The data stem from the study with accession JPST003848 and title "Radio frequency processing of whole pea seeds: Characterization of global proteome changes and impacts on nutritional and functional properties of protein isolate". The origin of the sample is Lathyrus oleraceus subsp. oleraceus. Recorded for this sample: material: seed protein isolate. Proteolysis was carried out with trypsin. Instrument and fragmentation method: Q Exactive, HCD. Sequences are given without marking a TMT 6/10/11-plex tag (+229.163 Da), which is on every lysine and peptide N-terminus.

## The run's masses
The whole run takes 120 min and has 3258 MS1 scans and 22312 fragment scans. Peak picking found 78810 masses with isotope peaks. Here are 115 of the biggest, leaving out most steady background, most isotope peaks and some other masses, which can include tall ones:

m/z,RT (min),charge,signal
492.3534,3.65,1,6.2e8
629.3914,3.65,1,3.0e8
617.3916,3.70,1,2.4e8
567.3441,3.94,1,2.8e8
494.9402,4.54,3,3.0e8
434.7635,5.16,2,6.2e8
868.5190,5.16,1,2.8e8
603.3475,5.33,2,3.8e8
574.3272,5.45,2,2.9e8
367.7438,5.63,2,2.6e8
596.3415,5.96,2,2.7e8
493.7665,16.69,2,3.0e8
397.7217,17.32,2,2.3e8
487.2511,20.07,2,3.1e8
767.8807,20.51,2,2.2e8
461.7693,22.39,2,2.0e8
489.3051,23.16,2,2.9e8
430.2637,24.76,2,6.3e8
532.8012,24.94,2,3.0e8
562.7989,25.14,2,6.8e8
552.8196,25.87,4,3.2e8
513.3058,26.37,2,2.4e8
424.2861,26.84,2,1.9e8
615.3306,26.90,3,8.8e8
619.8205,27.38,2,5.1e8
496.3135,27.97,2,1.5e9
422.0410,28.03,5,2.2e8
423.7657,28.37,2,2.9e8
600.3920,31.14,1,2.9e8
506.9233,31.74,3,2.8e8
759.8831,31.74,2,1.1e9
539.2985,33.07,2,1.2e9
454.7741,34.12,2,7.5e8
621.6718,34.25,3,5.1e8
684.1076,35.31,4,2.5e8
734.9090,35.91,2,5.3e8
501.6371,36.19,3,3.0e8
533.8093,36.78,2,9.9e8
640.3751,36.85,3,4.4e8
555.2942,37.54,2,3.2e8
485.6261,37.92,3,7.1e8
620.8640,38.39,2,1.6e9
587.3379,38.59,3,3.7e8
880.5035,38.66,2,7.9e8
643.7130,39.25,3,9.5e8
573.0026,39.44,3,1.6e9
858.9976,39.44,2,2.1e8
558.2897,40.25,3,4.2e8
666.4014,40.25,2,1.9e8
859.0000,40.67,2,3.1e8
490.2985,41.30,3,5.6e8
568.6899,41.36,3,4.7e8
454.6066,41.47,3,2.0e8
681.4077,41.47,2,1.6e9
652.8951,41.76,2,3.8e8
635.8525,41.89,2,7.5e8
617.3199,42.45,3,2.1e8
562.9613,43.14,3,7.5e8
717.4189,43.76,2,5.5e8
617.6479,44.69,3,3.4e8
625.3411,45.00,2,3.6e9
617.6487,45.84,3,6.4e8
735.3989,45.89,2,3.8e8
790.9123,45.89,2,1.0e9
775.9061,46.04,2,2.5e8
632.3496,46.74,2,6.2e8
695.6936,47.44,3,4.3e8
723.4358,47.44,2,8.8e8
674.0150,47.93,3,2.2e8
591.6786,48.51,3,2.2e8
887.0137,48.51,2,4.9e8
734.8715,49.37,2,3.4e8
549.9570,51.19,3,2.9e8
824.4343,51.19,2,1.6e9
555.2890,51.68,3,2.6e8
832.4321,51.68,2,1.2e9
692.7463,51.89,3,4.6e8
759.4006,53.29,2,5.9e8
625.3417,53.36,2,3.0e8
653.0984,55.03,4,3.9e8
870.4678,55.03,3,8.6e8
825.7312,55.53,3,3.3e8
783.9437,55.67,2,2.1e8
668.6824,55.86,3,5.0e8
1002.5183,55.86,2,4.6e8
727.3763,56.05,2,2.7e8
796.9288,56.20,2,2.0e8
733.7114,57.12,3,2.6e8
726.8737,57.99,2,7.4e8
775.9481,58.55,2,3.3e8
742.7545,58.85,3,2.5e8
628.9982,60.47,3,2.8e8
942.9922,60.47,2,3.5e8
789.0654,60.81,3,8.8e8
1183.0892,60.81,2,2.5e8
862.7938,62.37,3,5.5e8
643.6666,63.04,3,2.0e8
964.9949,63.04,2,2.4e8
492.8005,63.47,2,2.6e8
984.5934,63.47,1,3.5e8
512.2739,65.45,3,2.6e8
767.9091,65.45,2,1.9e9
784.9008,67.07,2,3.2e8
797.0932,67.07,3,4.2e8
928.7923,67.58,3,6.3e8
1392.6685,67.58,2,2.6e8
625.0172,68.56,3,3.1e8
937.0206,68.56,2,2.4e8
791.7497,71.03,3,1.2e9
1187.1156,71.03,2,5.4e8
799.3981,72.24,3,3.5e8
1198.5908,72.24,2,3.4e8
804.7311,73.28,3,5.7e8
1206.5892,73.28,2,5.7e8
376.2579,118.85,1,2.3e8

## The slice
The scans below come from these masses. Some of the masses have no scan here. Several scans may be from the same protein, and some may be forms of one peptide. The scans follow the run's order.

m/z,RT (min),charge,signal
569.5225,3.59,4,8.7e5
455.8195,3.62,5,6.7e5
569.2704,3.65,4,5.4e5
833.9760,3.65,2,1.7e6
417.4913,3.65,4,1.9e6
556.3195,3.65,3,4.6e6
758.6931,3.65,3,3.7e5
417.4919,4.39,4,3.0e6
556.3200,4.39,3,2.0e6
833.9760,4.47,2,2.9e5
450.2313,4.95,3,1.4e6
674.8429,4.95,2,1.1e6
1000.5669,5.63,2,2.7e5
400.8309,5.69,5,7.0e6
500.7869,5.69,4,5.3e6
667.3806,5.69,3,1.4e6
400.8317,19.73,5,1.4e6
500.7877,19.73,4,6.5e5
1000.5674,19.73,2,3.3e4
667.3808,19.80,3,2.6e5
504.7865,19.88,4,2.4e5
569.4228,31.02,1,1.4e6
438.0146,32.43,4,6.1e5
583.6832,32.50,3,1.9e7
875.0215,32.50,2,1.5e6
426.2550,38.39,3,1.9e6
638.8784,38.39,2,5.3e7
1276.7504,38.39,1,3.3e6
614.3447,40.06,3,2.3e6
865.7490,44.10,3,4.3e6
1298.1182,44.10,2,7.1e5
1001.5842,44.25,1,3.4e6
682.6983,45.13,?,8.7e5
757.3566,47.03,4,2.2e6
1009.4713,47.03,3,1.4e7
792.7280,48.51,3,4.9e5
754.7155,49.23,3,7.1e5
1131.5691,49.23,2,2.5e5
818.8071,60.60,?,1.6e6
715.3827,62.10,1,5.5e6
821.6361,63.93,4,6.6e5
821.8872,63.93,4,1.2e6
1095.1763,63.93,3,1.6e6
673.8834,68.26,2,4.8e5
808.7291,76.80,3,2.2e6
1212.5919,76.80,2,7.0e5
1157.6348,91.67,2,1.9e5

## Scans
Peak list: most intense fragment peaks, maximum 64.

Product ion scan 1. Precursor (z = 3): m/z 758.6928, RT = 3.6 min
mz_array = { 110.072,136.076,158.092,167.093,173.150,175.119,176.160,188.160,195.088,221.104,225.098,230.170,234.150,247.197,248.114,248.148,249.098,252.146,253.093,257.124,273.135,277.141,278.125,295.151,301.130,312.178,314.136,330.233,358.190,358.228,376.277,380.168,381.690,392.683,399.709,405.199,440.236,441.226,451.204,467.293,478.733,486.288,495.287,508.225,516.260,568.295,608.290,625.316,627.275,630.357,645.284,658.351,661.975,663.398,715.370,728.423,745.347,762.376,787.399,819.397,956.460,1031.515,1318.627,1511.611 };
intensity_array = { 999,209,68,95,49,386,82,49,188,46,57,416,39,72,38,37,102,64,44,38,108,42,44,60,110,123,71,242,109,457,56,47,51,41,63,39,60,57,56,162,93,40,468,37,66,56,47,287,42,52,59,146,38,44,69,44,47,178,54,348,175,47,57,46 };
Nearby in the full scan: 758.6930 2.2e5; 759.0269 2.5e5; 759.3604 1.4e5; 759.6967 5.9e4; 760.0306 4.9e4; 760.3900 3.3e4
Peptide matches:
1. QHYGTTGGATDHGHGQQHR (prob. 99%)
Ions assigned:
110.072 → imm. H
136.076 → imm. Y
158.092 → y1-NH3+
167.093 → internal HG-CO
175.119 → y1+
195.088 → internal HG
225.098 → internal DH-CO
230.170 → whole tag
248.148 → b2++
253.093 → internal DH
257.124 → internal QQ
273.135 → internal HY-CO
295.151 → y2-NH3+
301.130 → internal HY
312.178 → y2+
330.233 → a1+
358.190 → b4++
358.228 → b1+
380.168 → internal GHGQ
381.690 → y6++
399.709 → b5-H2O++
440.236 → y3+
451.204 → internal HGQQ
467.293 → a2+
478.733 → y8++
495.287 → b2+
516.260 → b8++
568.295 → y4+
608.290 → y5-NH3+
625.316 → y5+
630.357 → a3+
658.351 → b3+
715.370 → b4+
745.347 → y6-NH3+
762.376 → y6+
819.397 → y7+
956.460 → y8+
1031.515 → b8+
1318.627 → b11+

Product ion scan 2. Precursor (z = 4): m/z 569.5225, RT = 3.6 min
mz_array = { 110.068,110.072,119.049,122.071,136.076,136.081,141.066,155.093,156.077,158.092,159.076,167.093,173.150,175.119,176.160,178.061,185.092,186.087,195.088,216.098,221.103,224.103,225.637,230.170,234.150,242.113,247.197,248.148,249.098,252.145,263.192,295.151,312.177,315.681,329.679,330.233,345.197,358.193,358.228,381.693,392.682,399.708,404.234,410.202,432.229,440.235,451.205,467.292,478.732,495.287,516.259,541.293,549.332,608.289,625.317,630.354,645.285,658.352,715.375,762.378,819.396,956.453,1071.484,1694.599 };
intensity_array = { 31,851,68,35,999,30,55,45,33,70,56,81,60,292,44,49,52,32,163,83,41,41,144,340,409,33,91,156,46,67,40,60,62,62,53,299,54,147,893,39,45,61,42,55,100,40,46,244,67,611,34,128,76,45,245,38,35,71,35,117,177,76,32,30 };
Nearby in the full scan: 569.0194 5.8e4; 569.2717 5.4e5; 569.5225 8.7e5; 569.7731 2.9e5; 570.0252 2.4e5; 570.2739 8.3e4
Peptide matches:
1. QHYGTTGGATDHGHGQQHR with an M+1 precursor (prob. 99%)
Ions assigned:
110.072 → imm. H
136.076 → imm. Y
141.066 → internal GT-H2O
158.092 → y1-NH3+
159.076 → internal GT
167.093 → internal HG-CO
175.119 → y1+
186.087 → internal GQ
195.088 → internal HG
216.098 → internal TGG
230.170 → whole tag
248.148 → b2++
295.151 → y2-NH3+
312.177 → y2+
329.679 → b3++
330.233 → a1+
358.193 → b4++
358.228 → b1+
381.693 → y6++
399.708 → b5-H2O++
410.202 → y7++
440.235 → y3+
451.205 → internal HGQQ
467.292 → a2+
478.732 → y8++
495.287 → b2+
516.259 → b8++
608.289 → y5-NH3+
625.317 → y5+
630.354 → a3+
658.352 → b3+
715.375 → b4+
762.378 → y6+
819.396 → y7+
956.453 → y8+
1071.484 → y9+

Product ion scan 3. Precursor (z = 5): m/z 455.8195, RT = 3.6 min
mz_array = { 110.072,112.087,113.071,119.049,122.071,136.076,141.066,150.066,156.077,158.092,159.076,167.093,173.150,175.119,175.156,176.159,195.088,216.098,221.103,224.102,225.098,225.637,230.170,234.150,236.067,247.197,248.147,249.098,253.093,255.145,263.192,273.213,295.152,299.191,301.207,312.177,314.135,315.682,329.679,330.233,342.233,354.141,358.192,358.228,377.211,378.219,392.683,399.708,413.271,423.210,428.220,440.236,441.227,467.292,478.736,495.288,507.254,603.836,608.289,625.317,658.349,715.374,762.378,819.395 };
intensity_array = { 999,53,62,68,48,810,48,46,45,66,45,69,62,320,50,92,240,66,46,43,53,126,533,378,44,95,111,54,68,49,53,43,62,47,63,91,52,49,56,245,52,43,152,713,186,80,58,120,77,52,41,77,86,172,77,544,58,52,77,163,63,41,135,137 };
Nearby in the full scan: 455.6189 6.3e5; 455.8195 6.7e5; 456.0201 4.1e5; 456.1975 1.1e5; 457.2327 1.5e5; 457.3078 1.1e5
Peptide matches:
1. QHYGTTGGATDHGHGQQHR with an M+1 precursor (prob. 99%)
Ions assigned:
110.072 → imm. H
112.087 → imm. R-NH3
136.076 → imm. Y
141.066 → internal GT-H2O
158.092 → y1-NH3+
159.076 → internal GT
167.093 → internal HG-CO
175.119 → y1+
195.088 → internal HG
216.098 → internal TGG
225.098 → internal DH-CO
230.170 → whole tag
248.147 → b2++
253.093 → internal DH
295.152 → y2-NH3+
312.177 → y2+
329.679 → b3++
330.233 → a1+
354.141 → internal TDH
358.192 → b4++
358.228 → b1+
399.708 → b5-H2O++
423.210 → y3-NH3+
440.236 → y3+
467.292 → a2+
478.736 → y8++
495.288 → b2+
507.254 → b8-H2O++
608.289 → y5-NH3+
625.317 → y5+
658.349 → b3+
715.374 → b4+
762.378 → y6+
819.395 → y7+

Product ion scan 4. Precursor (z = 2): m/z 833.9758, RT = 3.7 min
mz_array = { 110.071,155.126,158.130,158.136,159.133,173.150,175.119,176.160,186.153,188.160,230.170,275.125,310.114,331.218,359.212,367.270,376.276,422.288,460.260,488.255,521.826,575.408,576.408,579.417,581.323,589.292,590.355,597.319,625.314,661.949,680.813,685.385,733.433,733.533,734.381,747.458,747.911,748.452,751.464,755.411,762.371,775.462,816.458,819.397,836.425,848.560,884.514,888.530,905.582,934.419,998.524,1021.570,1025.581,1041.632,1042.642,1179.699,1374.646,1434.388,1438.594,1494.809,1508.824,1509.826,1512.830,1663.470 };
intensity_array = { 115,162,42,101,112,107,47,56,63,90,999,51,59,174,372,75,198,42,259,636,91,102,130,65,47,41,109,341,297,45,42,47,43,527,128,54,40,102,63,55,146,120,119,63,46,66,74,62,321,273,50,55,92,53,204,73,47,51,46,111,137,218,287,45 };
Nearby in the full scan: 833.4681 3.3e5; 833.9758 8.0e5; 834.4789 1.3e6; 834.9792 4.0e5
Peptide matches:
1. EEHHGDKK (prob. 99%)
Ions assigned:
110.071 → imm. H
230.170 → whole tag
275.125 → internal HH
310.114 → internal HGD
331.218 → a1+
359.212 → b1+
376.276 → y1+
460.260 → a2+
488.255 → b2+
521.826 → y5++
590.355 → y6++
597.319 → a3+
625.314 → b3+
733.533 → y2+
734.381 → a4+
762.371 → b4+
819.397 → b5+
848.560 → y3+
905.582 → y4+
934.419 → b6+
1042.642 → y5+
1179.699 → y6+

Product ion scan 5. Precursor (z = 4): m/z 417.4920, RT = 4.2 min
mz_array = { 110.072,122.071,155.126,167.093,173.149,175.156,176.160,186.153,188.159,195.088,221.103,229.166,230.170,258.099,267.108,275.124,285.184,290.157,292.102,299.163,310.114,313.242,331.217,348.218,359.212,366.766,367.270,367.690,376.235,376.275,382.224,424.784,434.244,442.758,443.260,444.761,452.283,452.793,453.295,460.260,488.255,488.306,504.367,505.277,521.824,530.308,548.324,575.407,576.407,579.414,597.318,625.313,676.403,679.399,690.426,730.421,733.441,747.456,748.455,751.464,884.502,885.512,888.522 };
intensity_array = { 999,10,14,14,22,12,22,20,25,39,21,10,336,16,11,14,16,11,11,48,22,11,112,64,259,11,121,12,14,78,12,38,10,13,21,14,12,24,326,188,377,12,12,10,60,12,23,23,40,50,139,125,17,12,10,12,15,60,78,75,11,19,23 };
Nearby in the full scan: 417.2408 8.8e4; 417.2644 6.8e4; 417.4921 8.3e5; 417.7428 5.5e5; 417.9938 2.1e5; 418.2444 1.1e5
The same neutral mass as scan 4, at another charge. The peaks in common include that scan's b1+, b2+, b3+, y1+ and y5++.
Peptide matches:
1. EEHHGDKK (prob. 99%)
Ions assigned:
110.072 → imm. H
167.093 → internal HG-CO
195.088 → internal HG
230.170 → whole tag
267.108 → internal EH
275.124 → internal HH
310.114 → internal HGD
331.217 → a1+
348.218 → y5+++
359.212 → b1+
367.270 → y2++
376.275 → y1+
424.784 → y3++
453.295 → y4++
460.260 → a2+
488.255 → b2+
521.824 → y5++
597.318 → a3+
625.313 → b3+

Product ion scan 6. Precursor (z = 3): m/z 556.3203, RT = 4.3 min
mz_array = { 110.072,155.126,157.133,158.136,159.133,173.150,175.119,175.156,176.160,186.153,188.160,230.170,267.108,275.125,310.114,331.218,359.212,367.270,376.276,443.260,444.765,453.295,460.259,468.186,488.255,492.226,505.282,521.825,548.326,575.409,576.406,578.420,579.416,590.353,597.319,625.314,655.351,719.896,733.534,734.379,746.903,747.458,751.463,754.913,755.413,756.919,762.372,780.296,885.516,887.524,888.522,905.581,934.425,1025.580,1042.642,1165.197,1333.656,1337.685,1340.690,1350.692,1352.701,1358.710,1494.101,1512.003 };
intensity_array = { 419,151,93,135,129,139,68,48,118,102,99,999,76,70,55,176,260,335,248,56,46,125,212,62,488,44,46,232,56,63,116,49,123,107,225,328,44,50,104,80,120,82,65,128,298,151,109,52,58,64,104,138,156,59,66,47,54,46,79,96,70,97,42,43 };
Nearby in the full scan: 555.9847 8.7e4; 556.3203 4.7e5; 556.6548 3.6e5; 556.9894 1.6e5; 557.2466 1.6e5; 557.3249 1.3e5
Same neutral mass as scan 5, at another charge and at about the same time. Shared peaks include scan 5's b1+, b2+, b3+, y1+, y2++, y4++ and y5++.
Peptide matches:
1. EEHHGDKK (prob. 99%)
Ions assigned:
110.072 → imm. H
230.170 → whole tag
267.108 → internal EH
275.125 → internal HH
310.114 → internal HGD
331.218 → a1+
359.212 → b1+
367.270 → y2++
376.276 → y1+
453.295 → y4++
460.259 → a2+
488.255 → b2+
521.825 → y5++
590.353 → y6++
597.319 → a3+
625.314 → b3+
733.534 → y2+
734.379 → a4+
762.372 → b4+
905.581 → y4+
934.425 → b6+
1042.642 → y5+

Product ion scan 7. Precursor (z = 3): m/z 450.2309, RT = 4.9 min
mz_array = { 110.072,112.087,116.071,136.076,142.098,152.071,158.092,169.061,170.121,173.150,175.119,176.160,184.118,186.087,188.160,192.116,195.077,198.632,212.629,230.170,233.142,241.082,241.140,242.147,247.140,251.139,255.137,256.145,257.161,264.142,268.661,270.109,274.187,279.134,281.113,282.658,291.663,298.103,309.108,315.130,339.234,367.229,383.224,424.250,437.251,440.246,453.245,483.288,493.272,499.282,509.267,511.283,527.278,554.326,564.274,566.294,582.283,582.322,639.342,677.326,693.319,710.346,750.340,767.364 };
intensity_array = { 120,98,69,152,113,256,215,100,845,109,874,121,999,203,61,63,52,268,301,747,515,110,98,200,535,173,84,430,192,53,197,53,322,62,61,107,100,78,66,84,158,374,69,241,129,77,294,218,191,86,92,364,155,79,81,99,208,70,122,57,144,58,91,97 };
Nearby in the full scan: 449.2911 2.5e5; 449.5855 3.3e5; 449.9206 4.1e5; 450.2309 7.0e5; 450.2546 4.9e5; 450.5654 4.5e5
Peptide matches: not identified

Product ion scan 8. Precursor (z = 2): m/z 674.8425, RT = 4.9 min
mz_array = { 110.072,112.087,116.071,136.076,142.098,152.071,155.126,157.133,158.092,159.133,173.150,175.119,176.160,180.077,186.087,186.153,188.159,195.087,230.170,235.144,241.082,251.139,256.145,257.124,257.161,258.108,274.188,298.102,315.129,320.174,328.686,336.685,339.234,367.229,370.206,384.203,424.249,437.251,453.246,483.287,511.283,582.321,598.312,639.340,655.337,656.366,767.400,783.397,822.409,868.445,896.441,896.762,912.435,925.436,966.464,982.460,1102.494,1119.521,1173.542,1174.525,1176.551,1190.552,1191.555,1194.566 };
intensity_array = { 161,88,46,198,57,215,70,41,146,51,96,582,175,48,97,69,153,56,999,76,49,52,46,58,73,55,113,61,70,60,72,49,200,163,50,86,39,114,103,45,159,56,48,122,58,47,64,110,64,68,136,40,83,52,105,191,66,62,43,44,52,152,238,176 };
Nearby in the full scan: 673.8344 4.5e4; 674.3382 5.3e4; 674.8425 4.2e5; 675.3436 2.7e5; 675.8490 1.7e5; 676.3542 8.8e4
Peptide matches: unidentified

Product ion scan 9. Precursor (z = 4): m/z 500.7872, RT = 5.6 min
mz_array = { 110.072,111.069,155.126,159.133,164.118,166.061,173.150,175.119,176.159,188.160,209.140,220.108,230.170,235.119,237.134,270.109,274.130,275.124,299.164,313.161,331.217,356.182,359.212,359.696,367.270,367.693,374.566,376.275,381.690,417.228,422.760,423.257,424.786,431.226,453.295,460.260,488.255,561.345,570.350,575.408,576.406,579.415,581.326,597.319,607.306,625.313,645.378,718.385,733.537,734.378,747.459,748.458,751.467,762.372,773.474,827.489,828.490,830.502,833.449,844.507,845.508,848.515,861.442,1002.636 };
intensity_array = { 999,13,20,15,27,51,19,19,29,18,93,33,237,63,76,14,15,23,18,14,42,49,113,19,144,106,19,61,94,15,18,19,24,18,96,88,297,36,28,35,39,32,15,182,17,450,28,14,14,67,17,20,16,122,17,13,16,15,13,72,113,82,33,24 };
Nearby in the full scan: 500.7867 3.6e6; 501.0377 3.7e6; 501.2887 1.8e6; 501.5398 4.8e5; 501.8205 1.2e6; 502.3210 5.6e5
Peptide matches:
1. EEHHVHPGDKK (prob. 99%)
Ions assigned:
110.072 → imm. H
209.140 → internal HV-CO
230.170 → whole tag
235.119 → internal HP
237.134 → internal HV
270.109 → internal PGD
275.124 → internal HH
313.161 → b3++
331.217 → a1+
359.212 → b1+
367.270 → y2++
376.275 → y1+
381.690 → b4++
424.786 → y3++
431.226 → b5++
453.295 → y4++
460.260 → a2+
488.255 → b2+
561.345 → y6-H2O++
570.350 → y6++
597.319 → a3+
607.306 → b3-H2O+
625.313 → b3+
733.537 → y2+
734.378 → a4+
762.372 → b4+
833.449 → a5+
861.442 → b5+
1002.636 → y5+

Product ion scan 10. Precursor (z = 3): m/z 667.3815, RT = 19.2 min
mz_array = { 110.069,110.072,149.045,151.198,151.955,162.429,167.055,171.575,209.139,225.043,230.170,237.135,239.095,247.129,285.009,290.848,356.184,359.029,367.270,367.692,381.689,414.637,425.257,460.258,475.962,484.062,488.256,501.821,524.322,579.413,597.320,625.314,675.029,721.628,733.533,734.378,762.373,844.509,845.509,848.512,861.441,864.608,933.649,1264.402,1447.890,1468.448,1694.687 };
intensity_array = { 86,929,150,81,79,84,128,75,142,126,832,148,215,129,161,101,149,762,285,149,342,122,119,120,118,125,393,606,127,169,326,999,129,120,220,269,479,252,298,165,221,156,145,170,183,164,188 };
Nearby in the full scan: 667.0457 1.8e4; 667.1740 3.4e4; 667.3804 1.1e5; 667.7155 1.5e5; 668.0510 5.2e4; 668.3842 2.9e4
Same neutral mass as scan 9, in a different charge state, but 14 min later. Recurring here: scan 9's b2+, b3+, b4+, b4++, b5+, y2+ and y2++.
Peptide matches:
1. EEHHVHPGDKK (prob. 99%)
Ions assigned:
110.072 → imm. H
209.139 → internal HV-CO
230.170 → whole tag
237.135 → internal HV
367.270 → y2++
381.689 → b4++
460.258 → a2+
488.256 → b2+
501.821 → y5++
597.320 → a3+
625.314 → b3+
733.533 → y2+
734.378 → a4+
762.373 → b4+
861.441 → b5+

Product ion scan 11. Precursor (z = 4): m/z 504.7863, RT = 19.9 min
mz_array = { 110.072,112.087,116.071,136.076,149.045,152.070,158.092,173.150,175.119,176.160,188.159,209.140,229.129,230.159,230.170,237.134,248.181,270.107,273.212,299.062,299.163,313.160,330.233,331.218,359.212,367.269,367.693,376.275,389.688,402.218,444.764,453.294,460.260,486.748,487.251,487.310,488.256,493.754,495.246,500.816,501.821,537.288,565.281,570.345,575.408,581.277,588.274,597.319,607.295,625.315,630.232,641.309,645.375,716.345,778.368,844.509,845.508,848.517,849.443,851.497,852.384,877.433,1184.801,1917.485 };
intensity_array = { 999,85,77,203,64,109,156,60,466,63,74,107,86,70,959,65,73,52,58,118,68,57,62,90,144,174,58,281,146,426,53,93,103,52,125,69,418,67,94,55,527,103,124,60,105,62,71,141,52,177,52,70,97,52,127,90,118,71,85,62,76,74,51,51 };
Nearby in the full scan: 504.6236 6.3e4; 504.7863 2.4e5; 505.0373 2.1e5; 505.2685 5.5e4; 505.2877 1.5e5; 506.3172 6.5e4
Against scan 10, the neutral mass is about 15.99 Da heavier. The peaks in common include that scan's b2+, b3+, y2++ and y5++. Moved by the same mass, divided by the ion's charge: that scan's b4+ to 778.368, b4++ to 389.688, b5+ to 877.433.
Peptide matches:
1. EEHH[Oxidation]VHPGDKK (prob. 75%)
Ions assigned:
110.072 → imm. H
209.140 → internal VH-CO
230.170 → whole tag
237.134 → internal VH
270.107 → internal PGD
313.160 → b3++
331.218 → a1+
359.212 → b1+
367.269 → y2++
376.275 → y1+
389.688 → b4++
453.294 → y4++
460.260 → a2+
488.256 → b2+
501.821 → y5++
570.345 → y6++
597.319 → a3+
625.315 → b3+
778.368 → b4+
849.443 → a5+
877.433 → b5+

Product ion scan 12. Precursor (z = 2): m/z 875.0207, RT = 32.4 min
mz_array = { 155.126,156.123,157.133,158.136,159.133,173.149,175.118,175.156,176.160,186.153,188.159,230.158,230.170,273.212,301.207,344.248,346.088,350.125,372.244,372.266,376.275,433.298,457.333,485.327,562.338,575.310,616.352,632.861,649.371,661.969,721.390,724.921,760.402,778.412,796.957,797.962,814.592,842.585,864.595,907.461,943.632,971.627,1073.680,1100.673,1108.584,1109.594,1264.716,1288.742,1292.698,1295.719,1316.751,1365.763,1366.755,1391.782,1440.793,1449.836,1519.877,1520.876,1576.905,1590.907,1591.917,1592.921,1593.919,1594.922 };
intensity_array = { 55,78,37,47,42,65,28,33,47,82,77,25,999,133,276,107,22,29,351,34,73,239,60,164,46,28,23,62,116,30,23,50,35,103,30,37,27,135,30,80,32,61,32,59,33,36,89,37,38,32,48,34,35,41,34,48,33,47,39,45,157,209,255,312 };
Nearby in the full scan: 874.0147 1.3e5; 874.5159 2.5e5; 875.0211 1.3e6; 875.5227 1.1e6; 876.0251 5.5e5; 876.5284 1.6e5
Peptide matches:
1. AAIKEESEGK (prob. 99%)
Ions assigned:
230.170 → whole tag
273.212 → a1+
301.207 → b1+
344.248 → a2+
372.244 → b2+
376.275 → y1+
433.298 → y2+
457.333 → a3+
485.327 → b3+
562.338 → y3+
616.352 → internal KEE
632.861 → y7++
649.371 → y4+
724.921 → y9++
760.402 → y5-H2O+
778.412 → y5+
814.592 → a4+
842.585 → b4+
907.461 → y6+
943.632 → a5+
971.627 → b5+
1100.673 → b6+
1264.716 → y7+
1288.742 → a8+
1316.751 → b8+

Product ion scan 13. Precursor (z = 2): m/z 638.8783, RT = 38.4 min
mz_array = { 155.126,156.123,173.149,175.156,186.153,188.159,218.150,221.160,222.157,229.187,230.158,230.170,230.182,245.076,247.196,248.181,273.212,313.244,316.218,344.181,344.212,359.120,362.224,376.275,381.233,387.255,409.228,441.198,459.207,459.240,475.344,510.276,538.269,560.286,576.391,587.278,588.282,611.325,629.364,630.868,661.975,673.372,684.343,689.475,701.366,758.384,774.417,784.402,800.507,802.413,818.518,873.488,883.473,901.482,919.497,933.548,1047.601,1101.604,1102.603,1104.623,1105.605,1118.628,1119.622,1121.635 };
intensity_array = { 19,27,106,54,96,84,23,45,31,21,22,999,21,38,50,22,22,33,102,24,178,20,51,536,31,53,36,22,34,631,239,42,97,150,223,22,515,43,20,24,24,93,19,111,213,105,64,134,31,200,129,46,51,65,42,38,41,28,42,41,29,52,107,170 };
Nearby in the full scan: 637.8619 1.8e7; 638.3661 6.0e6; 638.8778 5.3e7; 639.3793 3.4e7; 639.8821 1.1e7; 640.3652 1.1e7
Peptide matches:
1. NDELTVK (prob. 99%)
Ions assigned:
230.170 → whole tag
245.076 → internal DE
316.218 → a1+
344.181 → internal ELT
344.212 → b1+
376.275 → y1+
459.207 → internal DELT
459.240 → b2+
475.344 → y2+
560.286 → a3+
576.391 → y3+
588.282 → b3+
673.372 → a4+
684.343 → b4-NH3+
689.475 → y4+
701.366 → b4+
774.417 → a5+
784.402 → b5-H2O+
800.507 → y5-H2O+
802.413 → b5+
818.518 → y5+
873.488 → a6+
883.473 → b6-H2O+
901.482 → b6+
933.548 → y6+

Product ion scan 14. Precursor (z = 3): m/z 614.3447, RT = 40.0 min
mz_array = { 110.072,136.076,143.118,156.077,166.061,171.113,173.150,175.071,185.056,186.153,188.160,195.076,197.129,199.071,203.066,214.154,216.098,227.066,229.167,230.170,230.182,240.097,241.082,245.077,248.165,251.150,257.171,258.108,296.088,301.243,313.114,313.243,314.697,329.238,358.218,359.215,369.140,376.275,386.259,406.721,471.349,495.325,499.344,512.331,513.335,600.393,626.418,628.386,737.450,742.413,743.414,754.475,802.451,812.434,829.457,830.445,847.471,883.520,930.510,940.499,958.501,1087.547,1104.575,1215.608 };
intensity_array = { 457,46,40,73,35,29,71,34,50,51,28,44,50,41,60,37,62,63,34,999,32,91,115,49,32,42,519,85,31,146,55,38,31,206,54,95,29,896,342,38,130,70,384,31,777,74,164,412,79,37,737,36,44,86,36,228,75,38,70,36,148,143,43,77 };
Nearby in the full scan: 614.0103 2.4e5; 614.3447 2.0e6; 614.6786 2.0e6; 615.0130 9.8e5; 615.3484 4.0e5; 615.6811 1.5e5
Peptide matches:
1. VGLEDSQEQIHK (prob. 99%)
Ions assigned:
110.072 → imm. H
143.118 → internal GL-CO
171.113 → internal GL
175.071 → internal DS-CO
185.056 → internal DS-H2O
203.066 → internal DS
216.098 → internal SQ
227.066 → internal ED-H2O
230.170 → whole tag
240.097 → internal QE-H2O
245.077 → internal ED
251.150 → internal IH
257.171 → y2++
258.108 → internal QE
301.243 → a1+
329.238 → b1+
376.275 → y1+
386.259 → b2+
471.349 → a3+
495.325 → y2-H2O+
499.344 → b3+
513.335 → y2+
600.393 → a4+
626.418 → y3+
628.386 → b4+
737.450 → y4-NH3+
743.414 → b5+
754.475 → y4+
802.451 → a6+
812.434 → b6-H2O+
830.445 → b6+
883.520 → y5+
930.510 → a7+
940.499 → b7-H2O+
958.501 → b7+
1087.547 → b8+
1215.608 → b9+

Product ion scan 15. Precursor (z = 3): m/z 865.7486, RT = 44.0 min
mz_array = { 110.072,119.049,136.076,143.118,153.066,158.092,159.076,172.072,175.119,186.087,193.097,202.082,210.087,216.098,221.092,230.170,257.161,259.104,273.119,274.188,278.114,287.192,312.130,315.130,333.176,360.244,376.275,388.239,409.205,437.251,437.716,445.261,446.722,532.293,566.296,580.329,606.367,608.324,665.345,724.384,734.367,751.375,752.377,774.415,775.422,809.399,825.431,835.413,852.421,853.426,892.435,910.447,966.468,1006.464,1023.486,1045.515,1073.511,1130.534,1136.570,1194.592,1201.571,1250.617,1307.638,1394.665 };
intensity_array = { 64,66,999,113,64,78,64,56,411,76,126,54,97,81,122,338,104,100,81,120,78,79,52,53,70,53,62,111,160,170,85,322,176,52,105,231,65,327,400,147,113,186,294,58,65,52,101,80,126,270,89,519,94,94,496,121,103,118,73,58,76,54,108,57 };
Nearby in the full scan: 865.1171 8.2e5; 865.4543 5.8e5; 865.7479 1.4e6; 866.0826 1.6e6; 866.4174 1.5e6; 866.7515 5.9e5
Peptide matches:
1. GTGYGSTGYGASGGGIGNTGQEYVR (prob. 99%)
Ions assigned:
136.076 → imm. Y
158.092 → y1-NH3+
159.076 → internal TG
172.072 → internal GN
175.119 → y1+
186.087 → internal GQ
193.097 → internal GY-CO
202.082 → internal SGG
216.098 → internal NT
221.092 → internal GY
230.170 → whole tag
257.161 → y2-NH3+
259.104 → internal SGGG
273.119 → internal GNT
274.188 → y2+
278.114 → internal GYG
287.192 → b1+
315.130 → internal GQE
360.244 → a2+
388.239 → b2+
437.251 → y3+
445.261 → b3+
566.296 → y4+
580.329 → a4+
608.324 → b4+
665.345 → b5+
724.384 → a6+
734.367 → b6-H2O+
751.375 → y6+
752.377 → b6+
825.431 → a7+
835.413 → b7-H2O+
852.421 → y7+
853.426 → b7+
892.435 → b8-H2O+
910.447 → b8+
966.468 → y8+
1006.464 → y9-NH3+
1023.486 → y9+
1045.515 → a9+
1073.511 → b9+
1130.534 → b10+
1136.570 → y10+
1201.571 → b11+
1250.617 → y12+
1307.638 → y13+
1394.665 → y14+

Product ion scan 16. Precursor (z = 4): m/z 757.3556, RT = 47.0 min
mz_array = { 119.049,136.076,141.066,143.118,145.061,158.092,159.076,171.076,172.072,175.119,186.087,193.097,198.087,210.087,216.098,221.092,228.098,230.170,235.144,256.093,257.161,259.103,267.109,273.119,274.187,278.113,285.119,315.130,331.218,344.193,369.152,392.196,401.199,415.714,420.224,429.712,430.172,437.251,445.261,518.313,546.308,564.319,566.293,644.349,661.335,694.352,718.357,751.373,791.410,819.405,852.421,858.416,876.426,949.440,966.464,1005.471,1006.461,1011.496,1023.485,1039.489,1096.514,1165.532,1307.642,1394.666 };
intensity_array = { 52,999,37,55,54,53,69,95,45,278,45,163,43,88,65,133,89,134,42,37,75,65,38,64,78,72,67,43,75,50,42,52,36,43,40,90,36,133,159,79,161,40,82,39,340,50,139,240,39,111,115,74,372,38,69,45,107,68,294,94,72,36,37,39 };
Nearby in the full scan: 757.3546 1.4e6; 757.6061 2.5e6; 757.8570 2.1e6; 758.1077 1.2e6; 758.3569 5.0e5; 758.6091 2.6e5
Against scan 15, this peptide measures about 431.17 Da heavier. The peaks in common include that scan's y3+, y4+, y6+, y7+, y8+, y9+, y13+ and y14+. Moved by the same mass: that scan's b1+ to 718.357 (b5+ here), b2+ to 819.405 (b6+ here), b3+ to 876.426 (b7+ here), b4+ to 1039.489 (b8+ here), b5+ to 1096.514 (b9+ here).
Peptide matches:
1. TNTDGTGYGSTGYGASGGGIGNTGQEYVR (prob. 99%)
Ions assigned:
136.076 → imm. Y
141.066 → internal GT-H2O
145.061 → internal GS
158.092 → y1-NH3+
159.076 → internal GT
172.072 → internal GN
175.119 → y1+
186.087 → internal GQ
193.097 → internal GY-CO
198.087 → internal NT-H2O
216.098 → internal NT
221.092 → internal GY
230.170 → whole tag
257.161 → y2-NH3+
259.103 → internal SGGG
273.119 → internal GNT
274.187 → y2+
278.113 → internal GYG
315.130 → internal GQE
331.218 → b1+
420.224 → y3-NH3+
437.251 → y3+
445.261 → b2+
518.313 → a3+
546.308 → b3+
566.293 → y4+
661.335 → b4+
694.352 → y5+
718.357 → b5+
751.373 → y6+
791.410 → a6+
819.405 → b6+
852.421 → y7+
858.416 → b7-H2O+
876.426 → b7+
949.440 → y8-NH3+
966.464 → y8+
1005.471 → y9-H2O+
1006.461 → y9-NH3+
1011.496 → a8+
1023.485 → y9+
1039.489 → b8+
1096.514 → b9+
1165.532 → b10-H2O+
1307.642 → y13+
1394.666 → y14+

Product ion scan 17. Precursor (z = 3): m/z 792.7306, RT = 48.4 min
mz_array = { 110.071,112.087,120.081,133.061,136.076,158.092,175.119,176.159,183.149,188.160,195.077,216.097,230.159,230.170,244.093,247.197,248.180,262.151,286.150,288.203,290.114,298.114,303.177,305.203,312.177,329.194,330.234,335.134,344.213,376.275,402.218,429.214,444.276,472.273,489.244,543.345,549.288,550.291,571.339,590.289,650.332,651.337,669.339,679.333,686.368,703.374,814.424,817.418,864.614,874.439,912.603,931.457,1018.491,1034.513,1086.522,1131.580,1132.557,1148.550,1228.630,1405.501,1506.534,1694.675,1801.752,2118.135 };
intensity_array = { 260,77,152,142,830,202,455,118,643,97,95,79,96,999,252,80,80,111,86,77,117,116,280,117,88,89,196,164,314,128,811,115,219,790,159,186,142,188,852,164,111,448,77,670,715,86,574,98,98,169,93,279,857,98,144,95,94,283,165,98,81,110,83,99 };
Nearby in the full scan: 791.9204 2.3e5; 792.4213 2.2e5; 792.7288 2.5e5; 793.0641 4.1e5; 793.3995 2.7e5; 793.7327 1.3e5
Peptide matches:
1. NQVDQYGNPISGGGGLTGEAGR (prob. 99%)
Ions assigned:
112.087 → imm. R-NH3
136.076 → imm. Y
158.092 → y1-NH3+
175.119 → y1+
216.097 → internal DQ-CO
230.170 → whole tag
244.093 → internal DQ
286.150 → y3-NH3+
303.177 → y3+
335.134 → internal YGN
344.213 → b1+
429.214 → y10-NH3++
444.276 → a2+
472.273 → b2+
489.244 → y5+
543.345 → a3+
571.339 → b3+
590.289 → y6+
669.339 → b4-NH3+
686.368 → b4+
703.374 → y7+
814.424 → b5+
817.418 → y9+
874.439 → y10+
931.457 → y11+
1018.491 → y12+
1034.513 → b7+
1131.580 → y13+
1148.550 → b8+
1228.630 → y14+

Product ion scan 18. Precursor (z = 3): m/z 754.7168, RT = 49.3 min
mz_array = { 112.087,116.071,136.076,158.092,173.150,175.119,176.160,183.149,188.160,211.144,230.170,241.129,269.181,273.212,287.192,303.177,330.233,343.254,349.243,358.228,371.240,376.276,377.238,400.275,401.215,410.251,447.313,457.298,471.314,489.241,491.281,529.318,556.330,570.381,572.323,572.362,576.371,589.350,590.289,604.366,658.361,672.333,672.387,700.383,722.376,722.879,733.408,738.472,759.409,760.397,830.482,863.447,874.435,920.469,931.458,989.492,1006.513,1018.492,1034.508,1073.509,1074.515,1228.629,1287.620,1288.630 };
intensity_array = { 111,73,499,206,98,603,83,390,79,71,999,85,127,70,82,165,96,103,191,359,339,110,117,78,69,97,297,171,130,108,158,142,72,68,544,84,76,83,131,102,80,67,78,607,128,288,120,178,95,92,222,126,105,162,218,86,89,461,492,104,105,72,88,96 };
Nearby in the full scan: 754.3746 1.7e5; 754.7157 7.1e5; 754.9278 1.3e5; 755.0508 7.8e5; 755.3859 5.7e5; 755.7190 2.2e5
Compared with scan 17, this peptide measures about 114.04 Da lighter. Shared peaks include that scan's y1+, y3+, y5+, y6+, y10+, y11+, y12+ and y14+. Shifted by that mass: scan 17's b2+ to 358.228 (b1+ here), b3+ to 457.298 (b2+ here), b4+ to 572.323 (b3+ here), b5+ to 700.383 (b4+ here), b7+ to 920.469 (b6+ here).
Peptide matches:
1. QVDQYGNPISGGGGLTGEAGR (prob. 99%)
Ions assigned:
112.087 → imm. R-NH3
136.076 → imm. Y
158.092 → y1-NH3+
175.119 → y1+
183.149 → internal PI-CO
211.144 → internal PI
230.170 → whole tag
303.177 → y3+
330.233 → a1+
358.228 → b1+
457.298 → b2+
489.241 → y5+
572.323 → b3+
590.289 → y6+
672.387 → a4+
700.383 → b4+
760.397 → y8+
863.447 → b5+
874.435 → y10+
920.469 → b6+
931.458 → y11+
1006.513 → a7+
1018.492 → y12+
1034.508 → b7+
1228.629 → y14+

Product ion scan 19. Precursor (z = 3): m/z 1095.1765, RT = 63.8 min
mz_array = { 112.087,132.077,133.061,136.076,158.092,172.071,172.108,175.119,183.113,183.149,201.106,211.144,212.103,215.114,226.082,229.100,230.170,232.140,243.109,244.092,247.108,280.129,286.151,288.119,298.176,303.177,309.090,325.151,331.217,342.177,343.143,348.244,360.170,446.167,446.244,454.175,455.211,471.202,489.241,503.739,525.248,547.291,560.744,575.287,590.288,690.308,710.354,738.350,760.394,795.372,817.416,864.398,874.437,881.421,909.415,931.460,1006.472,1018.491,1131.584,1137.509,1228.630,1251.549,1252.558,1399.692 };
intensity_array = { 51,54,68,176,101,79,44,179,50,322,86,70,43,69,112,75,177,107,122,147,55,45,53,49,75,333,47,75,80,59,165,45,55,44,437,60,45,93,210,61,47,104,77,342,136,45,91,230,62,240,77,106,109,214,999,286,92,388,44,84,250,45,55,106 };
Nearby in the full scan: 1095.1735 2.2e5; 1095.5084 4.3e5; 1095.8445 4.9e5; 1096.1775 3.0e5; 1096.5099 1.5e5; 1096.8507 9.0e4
Relative to scan 17, the neutral mass is about 907.34 Da heavier. The peaks in common include that scan's y5+, y6+, y9+, y10+, y11+, y12+, y13+ and y14+. Shifted by that mass: scan 17's b1+ to 1251.549 (b9+ here).
Peptide matches:
1. TDEYGNPMNQVDQYGNPISGGGGLTGEAGR (prob. 99%)
Ions assigned:
112.087 → imm. R-NH3
136.076 → imm. Y
158.092 → y1-NH3+
172.071 → internal GN
175.119 → y1+
183.149 → internal PI-CO
201.106 → internal PM-CO
211.144 → internal PI
212.103 → internal NP
215.114 → y2-NH3+
229.100 → internal PM
230.170 → whole tag
232.140 → y2+
243.109 → internal NQ
244.092 → internal DQ
286.151 → y3-NH3+
288.119 → internal TGE
298.176 → internal PIS
303.177 → y3+
331.217 → b1+
342.177 → internal NQV
343.143 → internal NPM
446.244 → b2+
471.202 → internal PMNQ
489.241 → y5+
547.291 → a3+
575.287 → b3+
590.288 → y6+
710.354 → a4+
738.350 → b4+
760.394 → y8+
795.372 → b5+
817.416 → y9+
874.437 → y10+
881.421 → a6+
909.415 → b6+
931.460 → y11+
1006.472 → b7+
1018.491 → y12+
1131.584 → y13+
1137.509 → b8+
1228.630 → y14+
1251.549 → b9+
1252.558 → b9+ iso1
1399.692 → y16+

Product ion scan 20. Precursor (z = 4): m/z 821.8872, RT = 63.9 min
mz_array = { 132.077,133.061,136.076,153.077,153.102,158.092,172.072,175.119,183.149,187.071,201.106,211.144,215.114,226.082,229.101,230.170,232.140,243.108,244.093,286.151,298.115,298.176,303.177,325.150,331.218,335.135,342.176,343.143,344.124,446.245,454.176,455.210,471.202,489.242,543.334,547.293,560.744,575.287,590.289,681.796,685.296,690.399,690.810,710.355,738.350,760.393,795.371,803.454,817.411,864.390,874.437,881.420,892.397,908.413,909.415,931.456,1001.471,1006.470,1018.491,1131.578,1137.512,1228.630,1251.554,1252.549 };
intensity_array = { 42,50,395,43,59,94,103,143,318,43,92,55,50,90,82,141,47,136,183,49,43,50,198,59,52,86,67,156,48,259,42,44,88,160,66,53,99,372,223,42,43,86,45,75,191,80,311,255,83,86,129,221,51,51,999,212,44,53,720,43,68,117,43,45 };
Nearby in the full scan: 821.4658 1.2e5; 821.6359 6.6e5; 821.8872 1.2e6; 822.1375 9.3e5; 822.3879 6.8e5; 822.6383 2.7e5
Peptide matches:
1. TDEYGNPMNQVDQYGNPISGGGGLTGEAGR with an M+1 precursor (prob. 95%)
Ions assigned:
136.076 → imm. Y
158.092 → y1-NH3+
172.072 → internal GN
175.119 → y1+
183.149 → internal PI-CO
187.071 → internal GE
201.106 → internal PM-CO
211.144 → internal PI
215.114 → y2-NH3+
229.101 → internal PM
230.170 → whole tag
232.140 → y2+
243.108 → internal NQ
244.093 → internal DQ
286.151 → y3-NH3+
298.176 → internal PIS
303.177 → y3+
331.218 → b1+
335.135 → internal YGN
342.176 → internal NQV
343.143 → internal NPM
446.245 → b2+
471.202 → internal PMNQ
489.242 → y5+
547.293 → a3+
575.287 → b3+
590.289 → y6+
685.296 → internal PMNQVD
710.355 → a4+
738.350 → b4+
760.393 → y8+
795.371 → b5+
817.411 → y9+
874.437 → y10+
881.420 → a6+
892.397 → b6-NH3+
909.415 → b6+
931.456 → y11+
1001.471 → y12-NH3+
1006.470 → b7+
1018.491 → y12+
1131.578 → y13+
1137.512 → b8+
1228.630 → y14+
1251.554 → b9+
1252.549 → b9+ iso1

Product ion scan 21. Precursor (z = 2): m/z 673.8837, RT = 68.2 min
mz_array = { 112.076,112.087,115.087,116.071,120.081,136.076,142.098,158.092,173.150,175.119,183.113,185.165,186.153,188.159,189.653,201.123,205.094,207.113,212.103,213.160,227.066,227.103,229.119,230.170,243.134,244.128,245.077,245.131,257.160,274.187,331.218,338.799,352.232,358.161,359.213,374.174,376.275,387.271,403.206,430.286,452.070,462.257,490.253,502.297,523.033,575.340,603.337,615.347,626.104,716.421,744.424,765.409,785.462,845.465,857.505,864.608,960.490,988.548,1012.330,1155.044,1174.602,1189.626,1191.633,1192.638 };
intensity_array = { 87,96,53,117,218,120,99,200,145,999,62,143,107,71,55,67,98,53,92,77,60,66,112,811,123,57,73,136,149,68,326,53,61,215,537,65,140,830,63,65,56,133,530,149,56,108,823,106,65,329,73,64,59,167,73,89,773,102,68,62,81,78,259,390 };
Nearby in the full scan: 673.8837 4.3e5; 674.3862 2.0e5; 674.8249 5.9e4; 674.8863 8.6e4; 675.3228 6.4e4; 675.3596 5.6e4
Peptide matches:
1. EMLIEDLVR (prob. 99%)
Ions assigned:
112.087 → imm. R-NH3
158.092 → y1-NH3+
175.119 → y1+
185.165 → internal LV-CO
201.123 → internal DL-CO
213.160 → internal LV
227.066 → internal ED-H2O
229.119 → internal DL
230.170 → whole tag
243.134 → internal IE
245.077 → internal ED
245.131 → internal ML
257.160 → y2-NH3+
274.187 → y2+
331.218 → a1+
358.161 → internal IED
359.213 → b1+
387.271 → y3+
462.257 → a2+
490.253 → b2+
502.297 → y4+
575.340 → a3+
603.337 → b3+
716.421 → b4+
744.424 → y6+
845.465 → b5+
857.505 → y7+
960.490 → b6+
988.548 → y8+

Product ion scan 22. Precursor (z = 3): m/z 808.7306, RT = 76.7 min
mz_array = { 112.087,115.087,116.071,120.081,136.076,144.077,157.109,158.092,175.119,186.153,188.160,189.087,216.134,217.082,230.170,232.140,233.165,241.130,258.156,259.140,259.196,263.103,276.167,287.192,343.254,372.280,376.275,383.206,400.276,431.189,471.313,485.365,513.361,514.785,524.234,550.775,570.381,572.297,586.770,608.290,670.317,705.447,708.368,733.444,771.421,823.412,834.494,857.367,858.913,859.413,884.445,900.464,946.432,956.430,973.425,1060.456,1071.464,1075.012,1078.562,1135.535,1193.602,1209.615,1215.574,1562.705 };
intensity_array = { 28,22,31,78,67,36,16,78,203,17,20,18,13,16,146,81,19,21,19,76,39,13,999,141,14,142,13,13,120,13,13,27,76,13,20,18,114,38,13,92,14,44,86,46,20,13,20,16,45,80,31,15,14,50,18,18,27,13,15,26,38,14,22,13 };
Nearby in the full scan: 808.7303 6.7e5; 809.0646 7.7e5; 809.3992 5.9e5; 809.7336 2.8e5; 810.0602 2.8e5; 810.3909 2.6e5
Peptide matches:
1. GILGYTEDDVVSTDFIGDTR + a sodium ion in place of a proton (+21.982 Da) (site open) (prob. 90%)
Ions assigned:
112.087 → imm. R-NH3
120.081 → imm. F
136.076 → imm. Y
157.109 → y1-H2O+
158.092 → y1-NH3+
175.119 → y1+
189.087 → internal ST
217.082 → internal TD
230.170 → whole tag
258.156 → y2-H2O+
259.140 → y2-NH3+
259.196 → a1+
263.103 → internal DF
276.167 → y2+
287.192 → b1+
372.280 → a2+
400.276 → b2+
431.189 → y4-NH3+
485.365 → a3+
513.361 → b3+
570.381 → b4+
705.447 → a5+
708.368 → y6+
733.444 → b5+
834.494 → b6+
1078.562 → b8+
1209.615 → y11+
1215.574 → b9+

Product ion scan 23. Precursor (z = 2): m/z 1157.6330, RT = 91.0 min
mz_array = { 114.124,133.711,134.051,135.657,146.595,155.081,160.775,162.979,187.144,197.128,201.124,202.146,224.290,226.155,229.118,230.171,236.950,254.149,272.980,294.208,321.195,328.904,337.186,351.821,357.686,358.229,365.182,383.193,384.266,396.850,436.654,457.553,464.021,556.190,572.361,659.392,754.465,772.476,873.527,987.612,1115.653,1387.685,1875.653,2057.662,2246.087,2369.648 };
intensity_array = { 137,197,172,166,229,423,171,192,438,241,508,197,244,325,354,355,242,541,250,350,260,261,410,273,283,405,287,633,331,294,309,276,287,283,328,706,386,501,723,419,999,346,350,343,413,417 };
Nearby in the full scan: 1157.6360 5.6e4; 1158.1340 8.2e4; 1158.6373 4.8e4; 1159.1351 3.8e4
Peptide matches:
1. QITSITIEPGVEVEVTIADA (prob. 90%)
Ions assigned:
230.171 → whole tag
254.149 → internal PGV
358.229 → b1+
383.193 → internal EPGV
572.361 → b3+
659.392 → b4+
754.465 → b5-H2O+
772.476 → b5+
873.527 → b6+
1115.653 → b8+

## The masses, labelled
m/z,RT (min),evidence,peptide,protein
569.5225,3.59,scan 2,QHYGTTGGATDHGHGQQHR with an M+1 precursor,DHN2
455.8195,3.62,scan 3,QHYGTTGGATDHGHGQQHR with an M+1 precursor,DHN2
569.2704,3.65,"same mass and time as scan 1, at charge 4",QHYGTTGGATDHGHGQQHR,DHN2
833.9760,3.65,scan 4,EEHHGDKK,DHN2 (or a close relative)
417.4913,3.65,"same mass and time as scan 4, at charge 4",EEHHGDKK,DHN2 (or a close relative)
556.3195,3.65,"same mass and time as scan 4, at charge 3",EEHHGDKK,DHN2 (or a close relative)
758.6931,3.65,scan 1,QHYGTTGGATDHGHGQQHR,DHN2
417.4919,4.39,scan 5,EEHHGDKK,DHN2 (or a close relative)
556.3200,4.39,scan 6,EEHHGDKK,DHN2 (or a close relative)
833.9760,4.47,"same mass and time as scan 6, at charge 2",EEHHGDKK,DHN2 (or a close relative)
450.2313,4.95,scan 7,unknown,-
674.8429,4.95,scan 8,unknown,-
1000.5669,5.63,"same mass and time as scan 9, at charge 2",EEHHVHPGDKK,a variant or close relative of DHN2
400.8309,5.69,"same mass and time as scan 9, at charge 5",EEHHVHPGDKK,a variant or close relative of DHN2
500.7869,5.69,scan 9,EEHHVHPGDKK,a variant or close relative of DHN2
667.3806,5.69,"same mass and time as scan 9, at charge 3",EEHHVHPGDKK,a variant or close relative of DHN2
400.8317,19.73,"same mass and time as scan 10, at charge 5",EEHHVHPGDKK,a variant or close relative of DHN2
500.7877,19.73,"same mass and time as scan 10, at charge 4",EEHHVHPGDKK,a variant or close relative of DHN2
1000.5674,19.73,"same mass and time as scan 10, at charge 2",EEHHVHPGDKK,a variant or close relative of DHN2
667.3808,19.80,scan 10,EEHHVHPGDKK,a variant or close relative of DHN2
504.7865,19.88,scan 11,EEHH[Oxidation]VHPGDKK (uncertain),"a variant or close relative of DHN2, if the peptide is right"
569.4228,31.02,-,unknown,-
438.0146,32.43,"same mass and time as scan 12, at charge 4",AAIKEESEGK,GAPC1
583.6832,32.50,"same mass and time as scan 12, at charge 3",AAIKEESEGK,GAPC1
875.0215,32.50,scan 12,AAIKEESEGK,GAPC1
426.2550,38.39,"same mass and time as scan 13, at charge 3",NDELTVK,GAPC1
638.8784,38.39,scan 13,NDELTVK,GAPC1
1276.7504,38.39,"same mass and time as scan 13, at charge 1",NDELTVK,GAPC1
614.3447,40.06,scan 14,VGLEDSQEQIHK,40S ribosomal protein S20-2 (A0A9D4WZC0)
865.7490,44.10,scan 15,GTGYGSTGYGASGGGIGNTGQEYVR,DHN2
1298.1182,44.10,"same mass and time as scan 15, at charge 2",GTGYGSTGYGASGGGIGNTGQEYVR,DHN2
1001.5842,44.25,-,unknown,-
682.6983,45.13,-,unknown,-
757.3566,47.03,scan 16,TNTDGTGYGSTGYGASGGGIGNTGQEYVR,a variant or close relative of DHN2
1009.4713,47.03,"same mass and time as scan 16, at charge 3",TNTDGTGYGSTGYGASGGGIGNTGQEYVR,a variant or close relative of DHN2
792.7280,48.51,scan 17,NQVDQYGNPISGGGGLTGEAGR,DHN2 (or a close relative)
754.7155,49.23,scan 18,QVDQYGNPISGGGGLTGEAGR,DHN2 (or a close relative)
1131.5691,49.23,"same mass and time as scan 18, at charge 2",QVDQYGNPISGGGGLTGEAGR,DHN2 (or a close relative)
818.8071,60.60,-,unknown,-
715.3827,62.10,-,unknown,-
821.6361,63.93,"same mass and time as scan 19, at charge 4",TDEYGNPMNQVDQYGNPISGGGGLTGEAGR,DHN2
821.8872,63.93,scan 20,TDEYGNPMNQVDQYGNPISGGGGLTGEAGR with an M+1 precursor,DHN2
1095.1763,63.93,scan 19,TDEYGNPMNQVDQYGNPISGGGGLTGEAGR,DHN2
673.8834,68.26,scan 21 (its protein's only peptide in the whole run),EMLIEDLVR,phosphoenolpyruvate carboxylase (A0A9D4WDV9) (rests on one peptide)
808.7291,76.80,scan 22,GILGYTEDDVVSTDFIGDTR with a sodium ion in place of a proton (+21.982 Da); the site is not settled,GAPC1
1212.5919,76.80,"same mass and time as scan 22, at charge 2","GILGYTEDDVVSTDFIGDTR plus a sodium ion in place of a proton (+21.982 Da), site not determined",GAPC1
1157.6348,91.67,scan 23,QITSITIEPGVEVEVTIADA,40S ribosomal protein S20-2 (A0A9D4WZC0)

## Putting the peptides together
- Scans 1, 2, 3, 4, 5, 6, 9, 10, 15, 16, 17, 18, 19 and 20: 8 peptides of Dehydrin DHN2 (DHN2, P28640) or of its close relatives. Scan 11 may belong here too.
- Scans 12, 13 and 22: 3 peptides of Glyceraldehyde-3-phosphate dehydrogenase, cytosolic (GAPC1, P34922). These scans cover residues 59-65, 263-272 and 275-294 of its 338 residues.
- Scans 14 and 23: 2 peptides of 40S ribosomal protein S20-2 (KIW84_056810, A0A9D4WZC0). These scans cover residues 11-22 and 103-122 of its 122 residues.